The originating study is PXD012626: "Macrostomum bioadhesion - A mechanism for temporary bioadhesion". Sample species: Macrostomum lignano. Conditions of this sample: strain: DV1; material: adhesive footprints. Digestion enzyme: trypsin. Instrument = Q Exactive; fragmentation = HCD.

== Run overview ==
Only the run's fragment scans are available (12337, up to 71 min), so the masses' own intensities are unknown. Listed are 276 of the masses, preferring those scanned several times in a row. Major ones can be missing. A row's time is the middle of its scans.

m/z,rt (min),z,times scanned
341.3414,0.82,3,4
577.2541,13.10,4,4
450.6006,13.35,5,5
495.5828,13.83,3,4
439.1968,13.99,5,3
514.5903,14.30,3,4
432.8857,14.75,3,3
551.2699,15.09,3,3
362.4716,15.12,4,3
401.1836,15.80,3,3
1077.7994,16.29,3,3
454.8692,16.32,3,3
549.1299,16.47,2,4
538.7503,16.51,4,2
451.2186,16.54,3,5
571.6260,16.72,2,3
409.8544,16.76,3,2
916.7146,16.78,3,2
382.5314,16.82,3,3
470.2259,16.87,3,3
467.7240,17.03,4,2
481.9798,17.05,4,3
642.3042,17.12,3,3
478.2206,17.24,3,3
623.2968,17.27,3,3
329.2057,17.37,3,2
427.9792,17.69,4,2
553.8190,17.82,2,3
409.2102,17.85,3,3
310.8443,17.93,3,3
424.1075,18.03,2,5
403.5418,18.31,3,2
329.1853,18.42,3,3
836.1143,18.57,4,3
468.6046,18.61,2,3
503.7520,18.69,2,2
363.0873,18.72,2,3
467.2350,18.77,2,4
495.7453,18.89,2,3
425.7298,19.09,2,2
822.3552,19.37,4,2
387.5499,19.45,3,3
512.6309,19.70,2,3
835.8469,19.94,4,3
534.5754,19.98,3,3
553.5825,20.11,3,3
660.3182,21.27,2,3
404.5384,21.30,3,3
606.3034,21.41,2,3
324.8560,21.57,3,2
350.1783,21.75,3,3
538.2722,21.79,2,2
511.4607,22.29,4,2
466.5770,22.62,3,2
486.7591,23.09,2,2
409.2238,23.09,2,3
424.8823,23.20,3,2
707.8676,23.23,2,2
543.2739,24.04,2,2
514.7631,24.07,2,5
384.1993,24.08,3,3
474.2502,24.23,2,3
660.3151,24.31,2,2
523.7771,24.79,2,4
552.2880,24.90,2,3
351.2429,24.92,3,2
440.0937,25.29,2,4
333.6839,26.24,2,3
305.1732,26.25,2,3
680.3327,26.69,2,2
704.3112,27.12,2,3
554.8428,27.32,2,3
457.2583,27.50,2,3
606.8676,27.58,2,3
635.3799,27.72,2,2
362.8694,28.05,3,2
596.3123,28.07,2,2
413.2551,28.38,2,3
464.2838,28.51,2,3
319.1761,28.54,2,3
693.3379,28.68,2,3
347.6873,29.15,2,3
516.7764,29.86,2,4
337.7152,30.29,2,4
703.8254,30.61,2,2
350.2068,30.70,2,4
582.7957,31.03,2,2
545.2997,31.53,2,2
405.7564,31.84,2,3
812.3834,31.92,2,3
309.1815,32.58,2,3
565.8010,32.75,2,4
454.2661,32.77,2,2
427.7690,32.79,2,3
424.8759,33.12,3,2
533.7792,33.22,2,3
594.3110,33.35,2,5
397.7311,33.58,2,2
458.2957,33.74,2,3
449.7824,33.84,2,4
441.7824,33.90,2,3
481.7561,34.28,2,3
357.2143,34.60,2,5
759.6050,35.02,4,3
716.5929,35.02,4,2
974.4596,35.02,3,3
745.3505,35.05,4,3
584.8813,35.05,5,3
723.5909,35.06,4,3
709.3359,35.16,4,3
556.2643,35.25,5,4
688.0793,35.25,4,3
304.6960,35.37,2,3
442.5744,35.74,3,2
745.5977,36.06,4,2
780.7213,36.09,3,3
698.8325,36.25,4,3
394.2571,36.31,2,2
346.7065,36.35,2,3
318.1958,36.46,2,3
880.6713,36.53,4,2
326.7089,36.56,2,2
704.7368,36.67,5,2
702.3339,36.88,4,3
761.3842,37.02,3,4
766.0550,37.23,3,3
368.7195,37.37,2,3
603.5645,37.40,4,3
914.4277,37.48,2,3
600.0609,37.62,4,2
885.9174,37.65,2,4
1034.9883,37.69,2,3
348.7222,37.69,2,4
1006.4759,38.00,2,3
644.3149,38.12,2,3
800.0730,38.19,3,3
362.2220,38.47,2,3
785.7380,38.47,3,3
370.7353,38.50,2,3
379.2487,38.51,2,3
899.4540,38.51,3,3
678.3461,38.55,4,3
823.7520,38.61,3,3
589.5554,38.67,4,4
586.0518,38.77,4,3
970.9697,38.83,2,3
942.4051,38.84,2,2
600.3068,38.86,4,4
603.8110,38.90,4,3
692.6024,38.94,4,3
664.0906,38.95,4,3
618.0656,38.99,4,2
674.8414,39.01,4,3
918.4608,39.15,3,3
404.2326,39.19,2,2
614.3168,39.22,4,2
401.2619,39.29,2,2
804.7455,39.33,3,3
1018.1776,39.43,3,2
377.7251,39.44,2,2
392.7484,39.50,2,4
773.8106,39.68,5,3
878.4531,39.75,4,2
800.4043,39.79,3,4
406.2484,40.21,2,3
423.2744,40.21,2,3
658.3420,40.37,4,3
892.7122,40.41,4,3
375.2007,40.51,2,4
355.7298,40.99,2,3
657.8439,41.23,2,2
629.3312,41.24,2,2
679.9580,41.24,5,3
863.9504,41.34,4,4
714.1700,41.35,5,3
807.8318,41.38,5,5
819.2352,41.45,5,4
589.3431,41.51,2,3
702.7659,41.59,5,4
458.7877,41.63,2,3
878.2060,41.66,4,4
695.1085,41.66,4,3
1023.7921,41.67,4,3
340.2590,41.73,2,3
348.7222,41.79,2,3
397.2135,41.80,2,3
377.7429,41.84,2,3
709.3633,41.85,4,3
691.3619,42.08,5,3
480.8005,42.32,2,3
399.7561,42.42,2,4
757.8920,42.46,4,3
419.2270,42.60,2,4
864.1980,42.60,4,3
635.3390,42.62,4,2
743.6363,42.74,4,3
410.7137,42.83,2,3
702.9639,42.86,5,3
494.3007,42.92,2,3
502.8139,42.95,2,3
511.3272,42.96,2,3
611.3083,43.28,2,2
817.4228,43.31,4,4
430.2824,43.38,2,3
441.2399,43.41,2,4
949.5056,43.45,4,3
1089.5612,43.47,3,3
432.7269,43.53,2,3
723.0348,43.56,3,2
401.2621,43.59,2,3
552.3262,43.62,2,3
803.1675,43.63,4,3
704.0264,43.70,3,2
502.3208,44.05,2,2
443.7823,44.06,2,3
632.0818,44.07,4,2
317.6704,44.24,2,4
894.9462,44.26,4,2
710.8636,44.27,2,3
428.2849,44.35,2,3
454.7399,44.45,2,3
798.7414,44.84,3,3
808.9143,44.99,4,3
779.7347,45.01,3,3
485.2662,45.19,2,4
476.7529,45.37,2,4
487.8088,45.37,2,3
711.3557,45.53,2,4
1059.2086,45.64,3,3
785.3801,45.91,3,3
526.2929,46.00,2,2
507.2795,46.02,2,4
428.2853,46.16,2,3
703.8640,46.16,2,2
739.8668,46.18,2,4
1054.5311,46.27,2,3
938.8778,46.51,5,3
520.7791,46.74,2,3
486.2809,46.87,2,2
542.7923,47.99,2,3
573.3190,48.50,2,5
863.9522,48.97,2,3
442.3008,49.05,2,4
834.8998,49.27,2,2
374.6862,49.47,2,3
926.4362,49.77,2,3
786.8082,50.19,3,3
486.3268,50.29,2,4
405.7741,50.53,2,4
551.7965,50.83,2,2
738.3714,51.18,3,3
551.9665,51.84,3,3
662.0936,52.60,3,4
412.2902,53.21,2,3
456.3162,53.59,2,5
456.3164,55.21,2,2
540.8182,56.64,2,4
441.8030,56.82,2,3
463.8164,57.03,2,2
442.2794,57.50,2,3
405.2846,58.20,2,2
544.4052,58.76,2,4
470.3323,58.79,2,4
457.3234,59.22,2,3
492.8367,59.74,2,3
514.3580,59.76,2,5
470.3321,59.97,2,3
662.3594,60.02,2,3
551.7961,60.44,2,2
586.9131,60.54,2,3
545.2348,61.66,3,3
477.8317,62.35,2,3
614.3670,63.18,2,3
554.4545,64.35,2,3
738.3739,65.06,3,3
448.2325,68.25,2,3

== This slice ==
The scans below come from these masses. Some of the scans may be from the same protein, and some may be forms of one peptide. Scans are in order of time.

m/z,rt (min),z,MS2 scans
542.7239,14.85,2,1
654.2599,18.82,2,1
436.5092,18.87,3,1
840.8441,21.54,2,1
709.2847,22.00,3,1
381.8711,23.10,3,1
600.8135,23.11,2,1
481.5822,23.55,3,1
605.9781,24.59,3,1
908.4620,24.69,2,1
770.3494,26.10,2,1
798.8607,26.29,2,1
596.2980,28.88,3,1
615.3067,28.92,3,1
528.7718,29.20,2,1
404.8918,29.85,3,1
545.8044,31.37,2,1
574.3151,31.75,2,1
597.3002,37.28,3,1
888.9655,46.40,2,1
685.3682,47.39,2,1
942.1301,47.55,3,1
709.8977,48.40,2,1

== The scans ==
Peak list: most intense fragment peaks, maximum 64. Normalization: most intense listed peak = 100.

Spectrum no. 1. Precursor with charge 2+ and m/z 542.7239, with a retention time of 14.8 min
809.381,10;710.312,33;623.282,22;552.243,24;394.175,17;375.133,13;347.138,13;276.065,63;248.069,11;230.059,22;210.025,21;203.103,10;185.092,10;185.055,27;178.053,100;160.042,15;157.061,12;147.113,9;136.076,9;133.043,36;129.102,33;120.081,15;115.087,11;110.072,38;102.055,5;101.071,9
Ion assignments: 276.065 [b2]; 133.043 [a1]; 710.312 [y7]; 129.102 [y1-H2O]; 552.243 [y5]; 623.282 [y6]; 394.175 [y3]; 375.133 [b3]; 347.138 [a3]; 248.069 [a2]; 809.381 [y8]; 147.113 [y1]
Proposed sequence: C(+57.02)DVSAGTC(+57.02)SK, probability 0.99
From: Granulin b (A0A1I8JF82)

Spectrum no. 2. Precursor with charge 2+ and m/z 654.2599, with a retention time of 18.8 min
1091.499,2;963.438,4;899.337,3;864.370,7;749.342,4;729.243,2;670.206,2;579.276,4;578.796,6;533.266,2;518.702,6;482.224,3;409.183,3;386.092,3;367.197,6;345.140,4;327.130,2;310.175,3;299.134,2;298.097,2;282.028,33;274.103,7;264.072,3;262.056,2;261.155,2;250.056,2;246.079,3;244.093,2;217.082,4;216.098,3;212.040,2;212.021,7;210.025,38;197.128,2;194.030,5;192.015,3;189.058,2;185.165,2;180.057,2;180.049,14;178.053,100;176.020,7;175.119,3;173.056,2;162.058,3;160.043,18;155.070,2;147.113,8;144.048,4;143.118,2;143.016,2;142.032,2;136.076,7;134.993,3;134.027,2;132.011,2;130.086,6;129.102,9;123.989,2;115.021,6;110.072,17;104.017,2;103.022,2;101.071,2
Ion assignments: 110.072 [imm(H)]; 129.102 [y1-H2O]; 147.113 [y1]; 136.076 [imm(Y)]; 367.197 [y3]; 518.702 [y8^2]; 130.086 [y1-NH3]; 579.276 [y5]; 899.337 [y7]; 482.224 [y4]; 409.183 [b4]; 310.175 [y2]; 173.056 [b2]; 729.243 [b6]
Proposed sequence: DGVHC(+57.02)C(+57.02)PN(+0.98)GYK, probability 0.98
From: Granulin b (A0A1I8JF82)

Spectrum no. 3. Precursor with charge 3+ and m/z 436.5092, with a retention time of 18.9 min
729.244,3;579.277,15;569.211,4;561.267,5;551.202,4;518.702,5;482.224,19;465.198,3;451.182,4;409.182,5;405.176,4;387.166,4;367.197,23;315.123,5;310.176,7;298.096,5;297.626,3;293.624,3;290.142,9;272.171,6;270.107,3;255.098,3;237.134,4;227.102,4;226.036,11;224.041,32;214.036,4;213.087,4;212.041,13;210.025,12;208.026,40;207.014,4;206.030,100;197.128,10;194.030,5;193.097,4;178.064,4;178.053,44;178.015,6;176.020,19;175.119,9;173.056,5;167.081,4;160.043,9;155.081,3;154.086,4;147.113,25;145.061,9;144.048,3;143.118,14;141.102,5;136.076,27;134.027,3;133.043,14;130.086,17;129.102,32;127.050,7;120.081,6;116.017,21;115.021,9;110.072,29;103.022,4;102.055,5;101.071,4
Same neutral mass as scan 2, in a different charge state and at about the same time. Recurring here: that scan's b4, b6, y1, y2, y3, y4, y5 and y8^2.
Ion assignments: 129.102 [y1-H2O]; 110.072 [imm(H)]; 136.076 [imm(Y)]; 147.113 [y1]; 367.197 [y3]; 482.224 [y4]; 130.086 [y1-NH3]; 579.277 [y5]; 133.043 [imm(C(cam))]; 290.142 [y5^2]; 145.061 [a2]; 310.176 [y2]; 518.702 [y8^2]; 173.056 [b2]; 409.182 [b4]; 569.211 [b5]; 551.202 [b5-H2O]; 270.107 [internal PN(+0.98)G]; 729.244 [b6]; 465.198 [y4-NH3]
Proposed sequence: DGVHC(+57.02)C(+57.02)PN(+0.98)GYK, probability 0.99
From: Granulin b (A0A1I8JF82)

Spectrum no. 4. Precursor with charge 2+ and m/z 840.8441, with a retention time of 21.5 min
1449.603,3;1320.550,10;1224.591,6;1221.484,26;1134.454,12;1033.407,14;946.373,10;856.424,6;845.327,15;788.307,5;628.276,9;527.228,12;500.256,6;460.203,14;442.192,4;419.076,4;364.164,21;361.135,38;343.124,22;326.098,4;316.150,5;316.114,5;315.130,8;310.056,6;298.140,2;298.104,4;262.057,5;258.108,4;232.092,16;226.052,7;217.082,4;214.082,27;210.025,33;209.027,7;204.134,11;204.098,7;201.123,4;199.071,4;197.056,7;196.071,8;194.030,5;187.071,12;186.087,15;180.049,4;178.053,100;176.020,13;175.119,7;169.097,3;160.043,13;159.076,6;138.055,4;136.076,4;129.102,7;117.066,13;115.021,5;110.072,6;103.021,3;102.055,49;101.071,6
Ion assignments: 102.055 [imm(E)]; 361.135 [b3]; 214.082 [b2-H2O]; 1221.484 [y11]; 343.124 [b3-H2O]; 364.164 [y3]; 232.092 [b2]; 845.327 [y7]; 460.203 [b4]; 1033.407 [y9]; 117.066 [a1]; 1134.454 [y10]; 527.228 [y4]; 204.134 [y2]; 1320.550 [y12]; 946.373 [y8]; 628.276 [y5]; 129.102 [y1-H2O]; 204.098 [a2]; 159.076 [internal TG]; 788.307 [y6]; 316.150 [internal SEV]; 442.192 [b4-H2O]; 217.082 [internal SE]; 136.076 [imm(Y)]; 199.071 [internal SE-H2O]; 1449.603 [y13]; 298.140 [internal SEV-H2O]
Proposed sequence: (+57.02)-SSEVSTSTGC(+57.02)TYC(+57.02)GK, probability 0.70
From: UPAR/Ly6 domain-containing protein (A0A1I8JGU1), if the peptide is right

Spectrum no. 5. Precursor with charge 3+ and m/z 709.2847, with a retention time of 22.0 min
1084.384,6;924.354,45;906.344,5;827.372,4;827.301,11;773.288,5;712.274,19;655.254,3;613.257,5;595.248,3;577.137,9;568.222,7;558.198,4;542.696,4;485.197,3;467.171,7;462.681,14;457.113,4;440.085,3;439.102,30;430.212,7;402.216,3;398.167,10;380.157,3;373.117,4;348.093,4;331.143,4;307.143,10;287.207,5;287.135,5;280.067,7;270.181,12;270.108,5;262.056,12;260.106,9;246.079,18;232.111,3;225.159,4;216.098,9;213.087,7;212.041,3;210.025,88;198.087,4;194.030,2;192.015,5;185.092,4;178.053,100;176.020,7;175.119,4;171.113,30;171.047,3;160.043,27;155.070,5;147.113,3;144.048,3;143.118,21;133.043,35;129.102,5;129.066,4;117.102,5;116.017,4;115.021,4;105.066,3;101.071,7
Ion assignments: 924.354 [y8]; 133.043 [imm(C(cam))]; 171.113 [b2]; 143.118 [a2]; 712.274 [y6]; 462.681 [y8^2]; 270.181 [b3]; 827.301 [y7]; 307.143 [y2]; 398.167 [internal PDGQ]; 430.212 [b4]; 467.171 [y3]; 568.222 [y4]; 101.071 [imm(Q)]; 1084.384 [y9]; 270.108 [internal PDG]; 129.102 [y1-H2O]; 906.344 [y8-H2O]; 613.257 [internal PDGQSQ]; 542.696 [y9^2]; 373.117 [internal C(+57.02)PD]; 827.372 [b8]; 147.113 [y1]; 485.197 [internal PDGQS]; 655.254 [y5]; 402.216 [a4]
Proposed sequence: AVVC(+57.02)PDGQSQC(+57.02)PDGSTC(+57.02)C(+57.02)K, probability 0.99
From: Granulin b (A0A1I8JF82)

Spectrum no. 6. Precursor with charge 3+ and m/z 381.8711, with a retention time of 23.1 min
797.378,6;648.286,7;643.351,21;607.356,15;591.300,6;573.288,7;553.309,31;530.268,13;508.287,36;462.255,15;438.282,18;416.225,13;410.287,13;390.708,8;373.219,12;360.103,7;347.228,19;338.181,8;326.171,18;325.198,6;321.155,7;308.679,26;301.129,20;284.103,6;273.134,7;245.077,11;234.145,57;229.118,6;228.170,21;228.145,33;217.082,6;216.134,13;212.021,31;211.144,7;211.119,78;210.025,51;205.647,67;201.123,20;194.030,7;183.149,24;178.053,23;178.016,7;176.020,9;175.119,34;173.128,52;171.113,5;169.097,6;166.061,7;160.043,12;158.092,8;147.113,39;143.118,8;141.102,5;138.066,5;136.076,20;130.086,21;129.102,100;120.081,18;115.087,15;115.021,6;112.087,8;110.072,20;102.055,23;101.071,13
Ion assignments: 129.102 [y1-H2O]; 211.119 [b2-NH3]; 234.145 [y2]; 147.113 [y1]; 228.145 [b2]; 553.309 [b5]; 102.055 [imm(E)]; 130.086 [y1-NH3]; 347.228 [y3]; 326.171 [internal PLD]; 438.282 [b4]; 462.255 [y4]; 216.134 [y2-H2O]; 410.287 [a4]; 112.087 [imm(R-NH3)]; 573.288 [y5-H2O]; 360.103 [internal DED]; 591.300 [y5]; 797.378 [b7]; 325.198 [b3]
Proposed sequence: ARPLDEDLSK, probability 0.99
From: Tr-type G domain-containing protein (A0A1I8GCB3)

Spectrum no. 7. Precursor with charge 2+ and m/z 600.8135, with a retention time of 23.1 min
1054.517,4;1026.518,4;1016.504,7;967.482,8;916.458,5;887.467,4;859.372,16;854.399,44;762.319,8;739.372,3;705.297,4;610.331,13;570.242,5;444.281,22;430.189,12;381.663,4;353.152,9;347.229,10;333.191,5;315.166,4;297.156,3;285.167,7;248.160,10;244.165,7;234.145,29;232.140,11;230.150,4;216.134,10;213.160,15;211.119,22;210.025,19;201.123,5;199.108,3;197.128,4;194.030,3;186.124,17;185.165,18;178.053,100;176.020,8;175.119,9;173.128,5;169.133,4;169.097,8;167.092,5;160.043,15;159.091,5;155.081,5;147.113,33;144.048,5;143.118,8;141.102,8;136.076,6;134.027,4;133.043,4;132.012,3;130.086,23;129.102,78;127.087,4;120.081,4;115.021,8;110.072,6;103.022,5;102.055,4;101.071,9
Relative to scan 6, the neutral mass is about 57.02 Da heavier. Recurring here: scan 6's y1, y2 and y3. Shifted by that mass: scan 6's b2 to 285.167, b5 to 610.331, b7 to 854.399.
Ion assignments: 129.102 [y1-H2O]; 854.399 [b7]; 147.113 [y1]; 234.145 [y2]; 130.086 [y1-NH3]; 610.331 [b5]; 216.134 [y2-H2O]; 347.229 [y3]; 101.071 [a1]; 967.482 [b8]; 285.167 [b2]; 570.242 [internal PLDED]; 916.458 [y8]; 1026.518 [a9]; 102.055 [imm(E)]; 1054.517 [b9]; 739.372 [b6]; 297.156 [b5-NH3^2]
Proposed sequence: (+57.02)-ARPLDEDLSK, probability 0.60
From: Tr-type G domain-containing protein (A0A1I8GCB3), if the peptide is right

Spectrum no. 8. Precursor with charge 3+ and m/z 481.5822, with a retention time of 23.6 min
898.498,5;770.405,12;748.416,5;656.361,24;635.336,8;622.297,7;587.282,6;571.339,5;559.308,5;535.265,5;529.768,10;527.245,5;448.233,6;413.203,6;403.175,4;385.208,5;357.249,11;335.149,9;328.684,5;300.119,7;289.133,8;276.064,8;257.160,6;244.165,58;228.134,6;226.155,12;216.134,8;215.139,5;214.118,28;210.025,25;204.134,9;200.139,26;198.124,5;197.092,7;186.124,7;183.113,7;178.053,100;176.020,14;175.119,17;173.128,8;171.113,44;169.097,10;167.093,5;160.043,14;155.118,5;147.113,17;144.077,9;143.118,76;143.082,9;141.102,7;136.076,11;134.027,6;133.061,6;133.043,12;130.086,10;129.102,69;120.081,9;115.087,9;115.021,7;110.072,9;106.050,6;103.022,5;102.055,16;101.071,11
Ion assignments: 143.118 [a2]; 129.102 [y1-H2O]; 244.165 [y2]; 171.113 [b2]; 656.361 [y6]; 147.113 [y1]; 770.405 [y7]; 226.155 [y2-H2O]; 133.043 [imm(C(cam))]; 357.249 [y3]; 130.086 [y1-NH3]; 529.768 [y9^2]; 300.119 [internal PSD]; 587.282 [y10^2]; 413.203 [internal PSDL]; 898.498 [y8]; 559.308 [y5]; 328.684 [y6^2]; 385.208 [b4]; 403.175 [internal C(+57.02)KN]
Proposed sequence: VAVDC(+57.02)KNPSDLPK, probability 0.99
From: Tr-type G domain-containing protein (A0A1I8GCB3)

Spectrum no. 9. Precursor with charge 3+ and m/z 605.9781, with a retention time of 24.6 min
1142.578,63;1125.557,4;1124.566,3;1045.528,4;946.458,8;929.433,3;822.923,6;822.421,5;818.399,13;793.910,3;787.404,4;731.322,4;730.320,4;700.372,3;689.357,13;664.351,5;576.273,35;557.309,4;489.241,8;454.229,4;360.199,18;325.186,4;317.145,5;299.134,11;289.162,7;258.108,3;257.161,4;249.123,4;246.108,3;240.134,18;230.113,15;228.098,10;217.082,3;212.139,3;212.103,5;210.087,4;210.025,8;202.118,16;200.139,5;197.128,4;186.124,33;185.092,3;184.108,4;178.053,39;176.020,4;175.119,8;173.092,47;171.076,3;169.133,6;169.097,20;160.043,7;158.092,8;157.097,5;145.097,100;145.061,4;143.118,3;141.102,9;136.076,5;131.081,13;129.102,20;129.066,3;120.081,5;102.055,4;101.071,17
Ion assignments: 145.097 [a2]; 1142.578 [y11]; 173.092 [b2]; 576.273 [y6]; 360.199 [y4]; 101.071 [imm(Q)]; 202.118 [a3]; 230.113 [b3]; 689.357 [y7]; 818.399 [y8]; 299.134 [b4-H2O]; 228.098 [internal GST-H2O]; 946.458 [y9]; 158.092 [y1-NH3]; 175.119 [y1]; 489.241 [y5]; 289.162 [y3]; 822.923 [y16^2+i]; 169.133 [internal PV-CO]; 317.145 [b4]; 664.351 [b13^2]; 822.421 [y16^2]; 212.103 [b3-H2O]; 145.061 [internal GS]; 257.161 [internal AK(+57.02)]; 454.229 [internal PVQE]; 102.055 [imm(E)]; 325.186 [internal PVQ]; 197.128 [internal PV]; 1125.557 [y11-NH3]; 1045.528 [y10]; 129.066 [internal AG]; 258.108 [internal QE]; 246.108 [internal GST]; 793.910 [y15^2]; 217.082 [internal SE]; 929.433 [y9-NH3]; 1124.566 [y11-H2O]
Proposed sequence: TAGSTAK(+57.02)PVQEISEAGGR, probability 0.75
From: FABP domain-containing protein (A0A1I8IW94), if the peptide is right

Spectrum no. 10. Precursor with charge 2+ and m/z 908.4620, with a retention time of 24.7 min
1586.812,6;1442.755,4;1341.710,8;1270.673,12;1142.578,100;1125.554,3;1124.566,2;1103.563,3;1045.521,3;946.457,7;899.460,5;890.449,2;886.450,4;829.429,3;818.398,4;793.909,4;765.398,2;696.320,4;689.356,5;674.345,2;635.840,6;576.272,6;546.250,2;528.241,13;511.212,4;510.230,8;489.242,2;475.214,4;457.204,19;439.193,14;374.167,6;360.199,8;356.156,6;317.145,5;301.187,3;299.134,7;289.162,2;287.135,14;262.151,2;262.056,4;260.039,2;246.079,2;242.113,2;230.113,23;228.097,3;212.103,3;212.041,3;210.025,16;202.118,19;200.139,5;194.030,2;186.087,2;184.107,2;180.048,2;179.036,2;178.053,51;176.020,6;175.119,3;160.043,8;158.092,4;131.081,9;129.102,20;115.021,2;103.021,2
Ion assignments: 1142.578 [y11]; 230.113 [b2]; 202.118 [a2]; 457.204 [b5-H2O]; 287.135 [b3]; 528.241 [b6-H2O]; 1270.673 [y12]; 131.081 [a1]; 1341.710 [y13]; 360.199 [y4]; 946.457 [y9]; 1586.812 [y16]; 356.156 [b4-H2O]; 576.272 [y6]; 635.840 [y12^2]; 374.167 [b4]; 689.356 [y7]; 200.139 [internal AK]; 899.460 [precursor-H2O^2]; 317.145 [internal AGST]; 793.909 [y16^2]; 818.398 [y8]; 1442.755 [y14]; 475.214 [b5]; 158.092 [y1-NH3]; 829.429 [y17^2]; 1045.521 [y10]; 212.103 [b2-H2O]; 301.187 [internal TAK]; 175.119 [y1]; 1125.554 [y11-NH3]; 546.250 [b6]; 289.162 [y3]; 489.242 [y5]; 186.087 [internal AGG]; 674.345 [b7]; 1124.566 [y11-H2O]; 765.398 [y15^2]
Proposed sequence: (+57.02)-TAGSTAKPVQEISEAGGR, probability 0.85
From: FABP domain-containing protein (A0A1I8IW94)

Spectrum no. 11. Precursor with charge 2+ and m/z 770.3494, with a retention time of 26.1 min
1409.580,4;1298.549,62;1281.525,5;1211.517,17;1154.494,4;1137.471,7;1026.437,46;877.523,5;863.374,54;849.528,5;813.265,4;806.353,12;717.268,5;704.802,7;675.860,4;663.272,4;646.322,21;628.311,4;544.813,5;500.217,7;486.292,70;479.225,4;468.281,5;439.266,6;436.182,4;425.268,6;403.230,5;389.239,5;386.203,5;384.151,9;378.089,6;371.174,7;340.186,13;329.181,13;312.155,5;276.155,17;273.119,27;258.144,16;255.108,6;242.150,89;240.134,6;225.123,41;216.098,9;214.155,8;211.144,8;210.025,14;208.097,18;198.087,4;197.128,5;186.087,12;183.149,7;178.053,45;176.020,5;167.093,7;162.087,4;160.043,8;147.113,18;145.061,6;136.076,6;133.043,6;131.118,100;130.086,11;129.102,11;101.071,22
Ion assignments: 242.150 [b2]; 486.292 [y4]; 1298.549 [y11]; 863.374 [y7]; 1026.437 [y8]; 225.123 [b2-NH3]; 273.119 [internal QSG]; 101.071 [imm(Q)]; 646.322 [y5]; 147.113 [y1]; 1211.517 [y10]; 276.155 [y2]; 258.144 [y2-H2O]; 329.181 [b3]; 340.186 [internal PLE]; 806.353 [y6]; 186.087 [internal GQ]; 129.102 [y1-H2O]; 130.086 [y1-NH3]; 216.098 [internal QS]; 214.155 [a2]; 211.144 [internal PL]; 704.802 [y12-H2O^2]; 371.174 [internal C(+57.02)PL]; 500.217 [internal C(+57.02)PLE]; 1137.471 [y9-NH3]; 183.149 [internal PL-CO]; 145.061 [internal SG]; 133.043 [imm(C(cam))]; 136.076 [imm(Y)]; 255.108 [internal QSG-H2O]; 378.089 [internal GC(+57.02)C(+57.02)]; 468.281 [y4-H2O]; 1281.525 [y11-NH3]; 312.155 [b3-NH3]; 389.239 [y3]; 386.203 [b4]; 1409.580 [y12-NH3]; 198.087 [internal QS-H2O]; 628.311 [y5-H2O]; 436.182 [internal SGQY]; 1154.494 [y9]
Proposed sequence: LQSGQYGC(+57.02)C(+57.02)PLEK, probability 0.99
From: Granulin b (A0A1I8JF82)

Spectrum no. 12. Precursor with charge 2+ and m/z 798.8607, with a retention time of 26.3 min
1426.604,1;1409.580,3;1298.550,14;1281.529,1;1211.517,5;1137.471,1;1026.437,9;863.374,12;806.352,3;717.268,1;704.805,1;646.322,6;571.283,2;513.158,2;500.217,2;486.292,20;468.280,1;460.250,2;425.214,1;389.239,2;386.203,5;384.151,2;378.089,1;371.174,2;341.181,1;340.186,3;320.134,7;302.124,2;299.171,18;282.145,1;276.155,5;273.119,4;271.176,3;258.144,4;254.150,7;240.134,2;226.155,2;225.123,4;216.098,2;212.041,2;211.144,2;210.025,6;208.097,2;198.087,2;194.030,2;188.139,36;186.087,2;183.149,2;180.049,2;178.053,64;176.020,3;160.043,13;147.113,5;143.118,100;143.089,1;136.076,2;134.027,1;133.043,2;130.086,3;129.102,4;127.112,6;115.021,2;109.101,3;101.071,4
Against scan 11, the neutral mass is about 57.02 Da heavier. Shared peaks include scan 11's y3, y4, y5, y6, y7, y8, y10 and y11. Shifted by that mass: scan 11's b2 to 299.171, b3 to 386.203.
Ion assignments: 143.118 [a1]; 486.292 [y4]; 299.171 [b2]; 1298.550 [y11]; 863.374 [y7]; 1026.437 [y8]; 646.322 [y5]; 1211.517 [y10]; 276.155 [y2]; 147.113 [y1]; 386.203 [b3]; 101.071 [imm(Q)]; 258.144 [y2-H2O]; 273.119 [internal QSG]; 129.102 [y1-H2O]; 340.186 [internal PLE]; 271.176 [a2]; 1409.580 [y12-NH3]; 130.086 [y1-NH3]; 806.352 [y6]; 216.098 [internal QS]; 371.174 [internal C(+57.02)PL]; 571.283 [b5]; 183.149 [internal PL-CO]; 186.087 [internal GQ]; 500.217 [internal C(+57.02)PLE]; 133.043 [imm(C(cam))]; 198.087 [internal QS-H2O]; 389.239 [y3]; 136.076 [imm(Y)]; 211.144 [internal PL]; 704.805 [y12-H2O^2]; 378.089 [internal GC(+57.02)C(+57.02)]; 425.214 [b4-H2O]; 1281.529 [y11-NH3]; 1426.604 [y12]; 468.280 [y4-H2O]; 282.145 [b2-NH3]; 1137.471 [y9-NH3]
Proposed sequence: (+57.02)-LQSGQYGC(+57.02)C(+57.02)PLEK, probability 0.90
From: Granulin b (A0A1I8JF82)

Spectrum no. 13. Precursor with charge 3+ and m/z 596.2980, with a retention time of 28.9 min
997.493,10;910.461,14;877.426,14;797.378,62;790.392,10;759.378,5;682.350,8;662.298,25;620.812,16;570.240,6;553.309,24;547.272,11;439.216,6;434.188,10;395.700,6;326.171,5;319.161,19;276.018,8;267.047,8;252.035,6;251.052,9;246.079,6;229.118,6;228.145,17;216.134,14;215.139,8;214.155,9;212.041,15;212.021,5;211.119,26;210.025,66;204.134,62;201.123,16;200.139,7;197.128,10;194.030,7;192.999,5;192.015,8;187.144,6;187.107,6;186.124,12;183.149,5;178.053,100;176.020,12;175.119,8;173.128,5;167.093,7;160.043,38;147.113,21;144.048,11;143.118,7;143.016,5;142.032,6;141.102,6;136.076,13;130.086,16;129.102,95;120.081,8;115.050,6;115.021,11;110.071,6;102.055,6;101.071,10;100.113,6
Against scan 6, the neutral mass is about 643.28 Da heavier. Shared peaks include that scan's b2, b5, b7 and y1. Shifted by that mass: scan 6's y2 to 877.426 (y8 here).
Ion assignments: 129.102 [y1-H2O]; 204.134 [y2]; 797.378 [b7]; 211.119 [b2-NH3]; 662.298 [y6]; 553.309 [b5]; 147.113 [y1]; 319.161 [y3]; 228.145 [b2]; 130.086 [y1-NH3]; 620.812 [b11^2]; 910.461 [b8]; 877.426 [y8]; 186.124 [y2-H2O]; 547.272 [y5]; 434.188 [y4]; 997.493 [b9]; 790.392 [y7]; 682.350 [b6]; 439.216 [y8^2]; 395.700 [y7^2]; 187.107 [y2-NH3]; 570.240 [internal PLDED]; 102.055 [imm(E)]; 326.171 [internal PLD]
Proposed sequence: ARPLDEDLSKDIDDGK, probability 0.99
From: Tr-type G domain-containing protein (A0A1I8GCB3)

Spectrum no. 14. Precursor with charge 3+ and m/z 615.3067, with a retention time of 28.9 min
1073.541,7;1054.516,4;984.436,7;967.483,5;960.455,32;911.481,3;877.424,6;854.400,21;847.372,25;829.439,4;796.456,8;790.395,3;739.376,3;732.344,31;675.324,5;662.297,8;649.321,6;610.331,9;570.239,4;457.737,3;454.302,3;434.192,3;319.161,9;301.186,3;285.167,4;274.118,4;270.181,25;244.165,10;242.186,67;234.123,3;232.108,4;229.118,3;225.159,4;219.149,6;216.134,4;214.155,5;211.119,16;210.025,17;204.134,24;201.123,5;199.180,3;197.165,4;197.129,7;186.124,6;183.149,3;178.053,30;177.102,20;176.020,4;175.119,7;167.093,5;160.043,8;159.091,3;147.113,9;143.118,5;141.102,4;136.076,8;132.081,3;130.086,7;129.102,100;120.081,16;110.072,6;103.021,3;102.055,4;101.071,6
Against scan 13, the neutral mass is about 57.03 Da heavier. Recurring here: that scan's y1, y2, y3, y4, y6, y7 and y8. Shifted by that mass: scan 13's b2 to 285.167, b5 to 610.331, b6 to 739.376, b7 to 854.400, b8 to 967.483.
Ion assignments: 129.102 [y1-H2O]; 204.134 [y2]; 854.400 [b7]; 319.161 [y3]; 147.113 [y1]; 610.331 [b5]; 662.297 [y6]; 130.086 [y1-NH3]; 649.321 [b11^2]; 877.424 [y8]; 101.071 [a1]; 186.124 [y2-H2O]; 967.483 [b8]; 1054.516 [b9]; 102.055 [imm(E)]; 285.167 [b2]; 434.192 [y4]; 790.395 [y7]; 739.376 [b6]
Proposed sequence: (+57.02)-ARPLDEDLSKDIDDGK, probability 0.55 or ARPLD(+57.02)EDLSKDIDDGK, probability 0.05
From: Tr-type G domain-containing protein (A0A1I8GCB3), if the peptide is right

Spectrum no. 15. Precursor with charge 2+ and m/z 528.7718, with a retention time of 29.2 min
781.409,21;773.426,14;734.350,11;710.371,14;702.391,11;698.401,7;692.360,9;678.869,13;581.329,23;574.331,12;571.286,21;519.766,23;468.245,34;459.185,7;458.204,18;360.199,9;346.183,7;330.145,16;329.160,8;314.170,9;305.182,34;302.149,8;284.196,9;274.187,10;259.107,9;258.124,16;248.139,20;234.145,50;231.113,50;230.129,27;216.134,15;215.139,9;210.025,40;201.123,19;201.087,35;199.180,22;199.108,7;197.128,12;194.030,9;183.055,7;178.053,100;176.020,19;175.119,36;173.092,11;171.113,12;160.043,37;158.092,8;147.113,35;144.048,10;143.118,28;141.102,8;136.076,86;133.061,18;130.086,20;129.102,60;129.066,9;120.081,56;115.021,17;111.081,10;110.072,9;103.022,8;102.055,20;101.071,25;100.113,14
Ion assignments: 136.076 [imm(Y)]; 129.102 [y1-H2O]; 120.081 [imm(F)]; 234.145 [y2]; 147.113 [y1]; 201.087 [internal AE]; 305.182 [y3]; 468.245 [y4]; 101.071 [a1]; 581.329 [y5]; 519.766 [precursor-H2O^2]; 571.286 [b5-H2O]; 781.409 [y7]; 130.086 [y1-NH3]; 102.055 [imm(E)]; 248.139 [a2]; 458.204 [b4-H2O]; 258.124 [b2-H2O]; 330.145 [b3-NH3]; 216.134 [y2-H2O]; 710.371 [y6]; 734.350 [b6-H2O]; 173.092 [internal AE-CO]; 259.107 [b2-NH3]; 314.170 [internal AEI]; 692.360 [y6-H2O]; 329.160 [b3-H2O]; 459.185 [b4-NH3]
Proposed sequence: QFAEIYASK, probability 0.99
From: Tr-type G domain-containing protein (A0A1I8GCB3)
Likely interfering peptide: GLLAQSGAIAR, 2+, precursor 528.81. Ions: 171.113 [b2]; 175.119 [y1]; 284.196 [b3]; 574.331 [y6]; 702.391 [y7]; 773.426 [y8]

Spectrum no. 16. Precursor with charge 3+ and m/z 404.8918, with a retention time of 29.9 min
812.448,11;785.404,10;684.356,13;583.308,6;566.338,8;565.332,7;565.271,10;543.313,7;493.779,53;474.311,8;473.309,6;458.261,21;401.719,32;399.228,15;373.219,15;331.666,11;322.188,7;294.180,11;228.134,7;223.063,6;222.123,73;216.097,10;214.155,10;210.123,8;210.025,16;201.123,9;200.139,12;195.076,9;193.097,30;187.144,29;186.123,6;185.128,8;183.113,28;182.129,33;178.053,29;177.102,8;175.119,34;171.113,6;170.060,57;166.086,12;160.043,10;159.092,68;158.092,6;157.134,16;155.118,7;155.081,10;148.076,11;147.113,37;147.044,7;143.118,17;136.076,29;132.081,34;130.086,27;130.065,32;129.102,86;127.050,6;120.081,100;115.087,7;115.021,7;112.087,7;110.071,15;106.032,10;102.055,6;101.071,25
Ion assignments: 120.081 [imm(F)]; 129.102 [y1-H2O]; 159.092 [imm(W)]; 147.113 [y1]; 130.086 [y1-NH3]; 373.219 [a3]; 684.356 [y6]; 812.448 [y7]; 294.180 [y2]; 583.308 [y5]
Proposed sequence: WTIKTTSTFK, probability 0.99
From: FABP domain-containing protein (A0A1I8IW94)

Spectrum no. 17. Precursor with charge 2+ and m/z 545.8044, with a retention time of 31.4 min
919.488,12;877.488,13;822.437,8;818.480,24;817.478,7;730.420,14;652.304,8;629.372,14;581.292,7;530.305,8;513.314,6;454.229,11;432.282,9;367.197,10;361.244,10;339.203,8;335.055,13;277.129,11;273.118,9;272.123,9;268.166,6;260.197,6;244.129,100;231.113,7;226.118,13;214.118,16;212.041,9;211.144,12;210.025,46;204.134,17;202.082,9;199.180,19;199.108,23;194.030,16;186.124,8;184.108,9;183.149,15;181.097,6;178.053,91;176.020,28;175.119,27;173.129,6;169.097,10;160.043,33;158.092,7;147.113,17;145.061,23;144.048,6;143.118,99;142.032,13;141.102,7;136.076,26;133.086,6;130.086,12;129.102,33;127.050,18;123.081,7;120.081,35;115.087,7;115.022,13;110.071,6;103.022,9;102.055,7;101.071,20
Ion assignments: 120.081 [imm(F)]; 175.119 [y1]; 101.071 [imm(Q)]; 214.118 [b2]; 730.420 [y6]; 629.372 [y5]; 877.488 [y7]; 530.305 [y4]; 186.124 [a2]; 158.092 [y1-NH3]
Proposed sequence: VNFTVNQIR, probability 0.90
From: Tr-type G domain-containing protein (A0A1I8GCB3)

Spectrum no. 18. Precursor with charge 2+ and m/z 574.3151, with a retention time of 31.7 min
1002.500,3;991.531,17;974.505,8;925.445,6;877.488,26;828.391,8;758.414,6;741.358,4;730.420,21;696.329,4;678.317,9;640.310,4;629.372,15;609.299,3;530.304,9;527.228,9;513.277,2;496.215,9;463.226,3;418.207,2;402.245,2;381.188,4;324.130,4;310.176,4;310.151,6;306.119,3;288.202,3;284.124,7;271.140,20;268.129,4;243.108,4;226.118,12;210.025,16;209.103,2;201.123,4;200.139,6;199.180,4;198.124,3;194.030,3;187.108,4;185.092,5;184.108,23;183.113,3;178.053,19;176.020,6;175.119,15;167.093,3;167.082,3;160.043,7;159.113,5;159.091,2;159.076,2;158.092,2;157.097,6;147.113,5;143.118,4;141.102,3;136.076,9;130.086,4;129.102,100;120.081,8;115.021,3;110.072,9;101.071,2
Against scan 17, the neutral mass is about 57.02 Da heavier. Recurring here: that scan's y1, y4, y5, y6 and y7. Moved by the same mass: that scan's b2 to 271.140.
Ion assignments: 129.102 [a1]; 877.488 [y7]; 730.420 [y6]; 271.140 [b2]; 991.531 [y8]; 629.372 [y5]; 175.119 [y1]; 530.304 [y4]; 974.505 [y8-NH3]; 120.081 [imm(F)]; 157.097 [b1]; 201.123 [internal TV]; 243.108 [internal NQ]; 288.202 [y2]; 183.113 [internal TV-H2O]; 101.071 [imm(Q)]; 418.207 [b3]; 513.277 [y4-NH3]; 158.092 [y1-NH3]
Proposed sequence: (+57.02)-VNFTVNQIR, probability 0.85
From: Tr-type G domain-containing protein (A0A1I8GCB3)

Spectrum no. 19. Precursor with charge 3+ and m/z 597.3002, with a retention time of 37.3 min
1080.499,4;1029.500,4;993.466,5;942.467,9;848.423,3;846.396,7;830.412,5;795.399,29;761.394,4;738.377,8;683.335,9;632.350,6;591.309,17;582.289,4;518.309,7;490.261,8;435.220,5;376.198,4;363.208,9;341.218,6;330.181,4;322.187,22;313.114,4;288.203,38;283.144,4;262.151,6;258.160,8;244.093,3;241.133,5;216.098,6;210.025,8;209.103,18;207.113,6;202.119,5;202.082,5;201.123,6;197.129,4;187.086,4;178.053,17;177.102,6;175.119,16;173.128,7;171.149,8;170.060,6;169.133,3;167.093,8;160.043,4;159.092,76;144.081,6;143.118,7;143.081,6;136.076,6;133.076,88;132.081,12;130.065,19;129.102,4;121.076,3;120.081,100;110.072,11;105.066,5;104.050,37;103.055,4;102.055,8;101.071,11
Ion assignments: 120.081 [imm(F)]; 288.203 [y2]; 795.399 [y7]; 322.187 [b3]; 209.103 [b2]; 591.309 [y5]; 175.119 [y1]; 110.072 [imm(H)]; 942.467 [y8]; 738.377 [y6]; 490.261 [y4]; 102.055 [imm(E)]; 518.309 [b5]; 632.350 [b6]; 202.119 [y3^2]; 830.412 [b8-H2O]; 761.394 [b7]; 1029.500 [y9]; 848.423 [b8]
Proposed sequence: AHLPVNESFGFTSDLR, probability 0.99
From: Tr-type G domain-containing protein (A0A1I8GCB3)

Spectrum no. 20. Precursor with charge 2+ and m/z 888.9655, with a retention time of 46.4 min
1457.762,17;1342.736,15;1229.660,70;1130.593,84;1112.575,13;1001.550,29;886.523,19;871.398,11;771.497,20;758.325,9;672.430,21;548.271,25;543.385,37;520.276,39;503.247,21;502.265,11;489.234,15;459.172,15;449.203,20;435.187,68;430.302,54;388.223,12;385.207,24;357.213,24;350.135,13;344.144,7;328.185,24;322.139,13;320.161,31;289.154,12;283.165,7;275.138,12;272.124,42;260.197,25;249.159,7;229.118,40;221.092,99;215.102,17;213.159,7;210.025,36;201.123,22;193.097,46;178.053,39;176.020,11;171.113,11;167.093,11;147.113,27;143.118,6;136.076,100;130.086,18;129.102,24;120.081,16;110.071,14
Ion assignments: 136.076 [imm(Y)]; 221.092 [b2]; 1130.593 [y10]; 1229.660 [y11]; 435.187 [b4]; 430.302 [y4]; 193.097 [a2]; 272.124 [internal GVD]; 229.118 [internal DL]; 520.276 [a5]; 543.385 [y5]; 320.161 [b3]; 1001.550 [y9]; 147.113 [y1]; 548.271 [b5]; 260.197 [y2]; 385.207 [internal GVDL]; 129.102 [y1-H2O]; 328.185 [internal VDL]; 201.123 [internal DL-CO]; 672.430 [y6]; 771.497 [y7]; 886.523 [y8]; 130.086 [y1-NH3]; 1457.762 [y13]; 215.102 [internal VD]; 1342.736 [y12]; 459.172 [internal VEDD]; 1112.575 [y10-H2O]; 171.113 [internal LG]; 213.159 [internal LV]; 344.144 [internal VED]; 143.118 [internal LG-CO]
Proposed sequence: YGVDLVEDDVELGLLK, probability 0.99
From: Tektin (A0A1I8IVP9)

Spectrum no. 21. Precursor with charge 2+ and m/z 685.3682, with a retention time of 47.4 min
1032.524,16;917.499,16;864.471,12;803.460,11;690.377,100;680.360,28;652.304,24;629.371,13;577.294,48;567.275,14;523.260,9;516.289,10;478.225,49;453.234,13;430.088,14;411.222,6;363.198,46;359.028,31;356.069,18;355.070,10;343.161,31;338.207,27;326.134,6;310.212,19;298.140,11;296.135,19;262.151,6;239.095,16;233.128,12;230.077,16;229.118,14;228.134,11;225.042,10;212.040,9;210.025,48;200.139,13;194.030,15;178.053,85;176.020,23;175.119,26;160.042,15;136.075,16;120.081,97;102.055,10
Ion assignments: 690.377 [y6]; 478.225 [y4]; 577.294 [y5]; 363.198 [y3]; 343.161 [internal IDN]; 680.360 [b6]; 338.207 [b3]; 175.119 [y1]; 310.212 [a3]; 917.499 [y8]; 230.077 [internal DN]; 1032.524 [y9]; 567.275 [b5]; 229.118 [internal ID]; 200.139 [internal NI-CO]; 453.234 [b4]; 803.460 [y7]; 228.134 [internal NI]; 262.151 [y2]
Proposed sequence: (-17.03)-QLIDNILVDTSR, probability 0.99
From: Tektin (A0A1I8IVP9)

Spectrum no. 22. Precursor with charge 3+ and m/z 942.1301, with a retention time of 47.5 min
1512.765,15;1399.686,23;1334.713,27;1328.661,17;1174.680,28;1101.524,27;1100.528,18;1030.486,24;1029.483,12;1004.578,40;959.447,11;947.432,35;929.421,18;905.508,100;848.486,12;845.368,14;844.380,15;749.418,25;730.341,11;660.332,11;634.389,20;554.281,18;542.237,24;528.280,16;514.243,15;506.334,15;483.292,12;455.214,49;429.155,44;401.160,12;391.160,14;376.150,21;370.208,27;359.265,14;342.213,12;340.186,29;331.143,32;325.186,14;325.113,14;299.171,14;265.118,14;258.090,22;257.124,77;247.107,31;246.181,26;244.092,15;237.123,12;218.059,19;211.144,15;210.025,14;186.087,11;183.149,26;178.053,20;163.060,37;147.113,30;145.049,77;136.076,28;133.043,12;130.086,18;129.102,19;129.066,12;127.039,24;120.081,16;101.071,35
Ion assignments: 905.508 [y8]; 455.214 [internal PIED]; 429.155 [internal PC(+57.02)GN]; 1004.578 [y9]; 101.071 [imm(Q)]; 947.432 [b8]; 331.143 [internal IC(+57.02)G]; 247.107 [b2-H2O]; 147.113 [y1]; 340.186 [internal EPI]; 1174.680 [y11]; 136.076 [imm(Y)]; 1101.524 [y20-NH3^2]; 1334.713 [y12]; 246.181 [y2]; 749.418 [y6]; 542.237 [internal PC(+57.02)GNI]; 376.150 [b3-H2O]; 634.389 [y5]; 129.102 [y1-H2O]; 929.421 [b8-H2O]; 554.281 [internal PIEDV]; 130.086 [y1-NH3]; 120.081 [imm(F)]; 506.334 [y4]; 391.160 [internal DQF]; 359.265 [y3]; 265.118 [b2]; 848.486 [y7]; 237.123 [a2]; 133.043 [imm(C(cam))]
Proposed sequence: YTEPIEDVPC(+57.02)GNIC(+57.02)GLVGVDQFLVK at M+2, probability 0.99
From: Tr-type G domain-containing protein (A0A1I8GCB3)

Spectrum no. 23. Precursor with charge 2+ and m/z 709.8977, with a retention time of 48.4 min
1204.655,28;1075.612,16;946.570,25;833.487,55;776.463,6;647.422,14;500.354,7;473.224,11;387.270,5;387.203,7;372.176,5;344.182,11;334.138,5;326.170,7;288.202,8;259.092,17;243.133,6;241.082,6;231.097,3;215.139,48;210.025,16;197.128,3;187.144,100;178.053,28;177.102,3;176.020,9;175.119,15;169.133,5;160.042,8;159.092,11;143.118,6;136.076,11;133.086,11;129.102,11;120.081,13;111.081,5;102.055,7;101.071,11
Ion assignments: 187.144 [a2]; 833.487 [y7]; 215.139 [b2]; 1204.655 [y10]; 946.570 [y8]; 259.092 [internal EE]; 1075.612 [y9]; 175.119 [y1]; 647.422 [y5]; 120.081 [imm(F)]; 344.182 [b3]; 473.224 [b4]; 288.202 [y2]; 102.055 [imm(E)]; 326.170 [b3-H2O]; 500.354 [y4]; 241.082 [internal EE-H2O]; 243.133 [internal LE]; 776.463 [y6]; 334.138 [internal GEF]; 372.176 [internal LEE]; 387.270 [y3]; 197.128 [b2-H2O]; 231.097 [internal EE-CO]
Proposed sequence: TLEEIGEFLVLR, probability 0.99
From: Uncharacterized protein (BOX15_Mlig004562g1, A0A267F1L5)

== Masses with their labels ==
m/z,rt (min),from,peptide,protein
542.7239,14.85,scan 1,C(+57.02)DVSAGTC(+57.02)SK,Granulin b (A0A1I8JF82)
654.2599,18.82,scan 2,DGVHC(+57.02)C(+57.02)PN(+0.98)GYK,Granulin b (A0A1I8JF82)
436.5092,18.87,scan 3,DGVHC(+57.02)C(+57.02)PN(+0.98)GYK,Granulin b (A0A1I8JF82)
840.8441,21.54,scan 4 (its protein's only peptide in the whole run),(+57.02)-SSEVSTSTGC(+57.02)TYC(+57.02)GK (uncertain),"UPAR/Ly6 domain-containing protein (A0A1I8JGU1), if the peptide is right (rests on one peptide)"
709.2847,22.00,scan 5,AVVC(+57.02)PDGQSQC(+57.02)PDGSTC(+57.02)C(+57.02)K,Granulin b (A0A1I8JF82)
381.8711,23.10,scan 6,ARPLDEDLSK,Tr-type G domain-containing protein (A0A1I8GCB3)
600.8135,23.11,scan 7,(+57.02)-ARPLDEDLSK (uncertain),"Tr-type G domain-containing protein (A0A1I8GCB3), if the peptide is right"
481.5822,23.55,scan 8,VAVDC(+57.02)KNPSDLPK,Tr-type G domain-containing protein (A0A1I8GCB3)
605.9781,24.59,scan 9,TAGSTAK(+57.02)PVQEISEAGGR (uncertain),"FABP domain-containing protein (A0A1I8IW94), if the peptide is right"
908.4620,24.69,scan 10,(+57.02)-TAGSTAKPVQEISEAGGR,FABP domain-containing protein (A0A1I8IW94)
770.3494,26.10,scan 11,LQSGQYGC(+57.02)C(+57.02)PLEK,Granulin b (A0A1I8JF82)
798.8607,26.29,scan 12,(+57.02)-LQSGQYGC(+57.02)C(+57.02)PLEK,Granulin b (A0A1I8JF82)
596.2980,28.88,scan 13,ARPLDEDLSKDIDDGK,Tr-type G domain-containing protein (A0A1I8GCB3)
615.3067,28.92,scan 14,(+57.02)-ARPLDEDLSKDIDDGK (uncertain),"Tr-type G domain-containing protein (A0A1I8GCB3), if the peptide is right"
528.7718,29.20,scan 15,QFAEIYASK,Tr-type G domain-containing protein (A0A1I8GCB3)
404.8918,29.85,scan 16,WTIKTTSTFK,FABP domain-containing protein (A0A1I8IW94)
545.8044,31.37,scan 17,VNFTVNQIR,Tr-type G domain-containing protein (A0A1I8GCB3)
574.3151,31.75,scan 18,(+57.02)-VNFTVNQIR,Tr-type G domain-containing protein (A0A1I8GCB3)
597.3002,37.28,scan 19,AHLPVNESFGFTSDLR,Tr-type G domain-containing protein (A0A1I8GCB3)
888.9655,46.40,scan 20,YGVDLVEDDVELGLLK,Tektin (A0A1I8IVP9)
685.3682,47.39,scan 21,(-17.03)-QLIDNILVDTSR,Tektin (A0A1I8IVP9)
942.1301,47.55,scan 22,YTEPIEDVPC(+57.02)GNIC(+57.02)GLVGVDQFLVK at M+2,Tr-type G domain-containing protein (A0A1I8GCB3)
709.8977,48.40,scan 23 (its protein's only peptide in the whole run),TLEEIGEFLVLR,Uncharacterized protein (A0A267F1L5) (rests on one peptide)

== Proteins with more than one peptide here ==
- Scans 1, 2, 3, 5, 11 and 12: 4 peptides of Granulin b (A0A1I8JF82). These scans cover residues 32-44, 50-70 and 86-104 of its 574 residues.
- Scans 6, 8, 13, 15, 17, 18, 19 and 22: 7 peptides of Tr-type G domain-containing protein (A0A1I8GCB3). These scans cover residues 2-10, 235-243, 448-472, 498-510, 597-612 and 777-792 of its 849 residues. Scans 7 and 14 may belong here too.
- Scans 10 and 16: 2 peptides of FABP domain-containing protein (A0A1I8IW94). These scans cover residues 222-249 of its 790 residues. Scan 9 may belong here too.
- Scans 20 and 21: 2 peptides of Tektin (A0A1I8IVP9). These scans cover residues 148-163 and 265-276 of its 846 residues.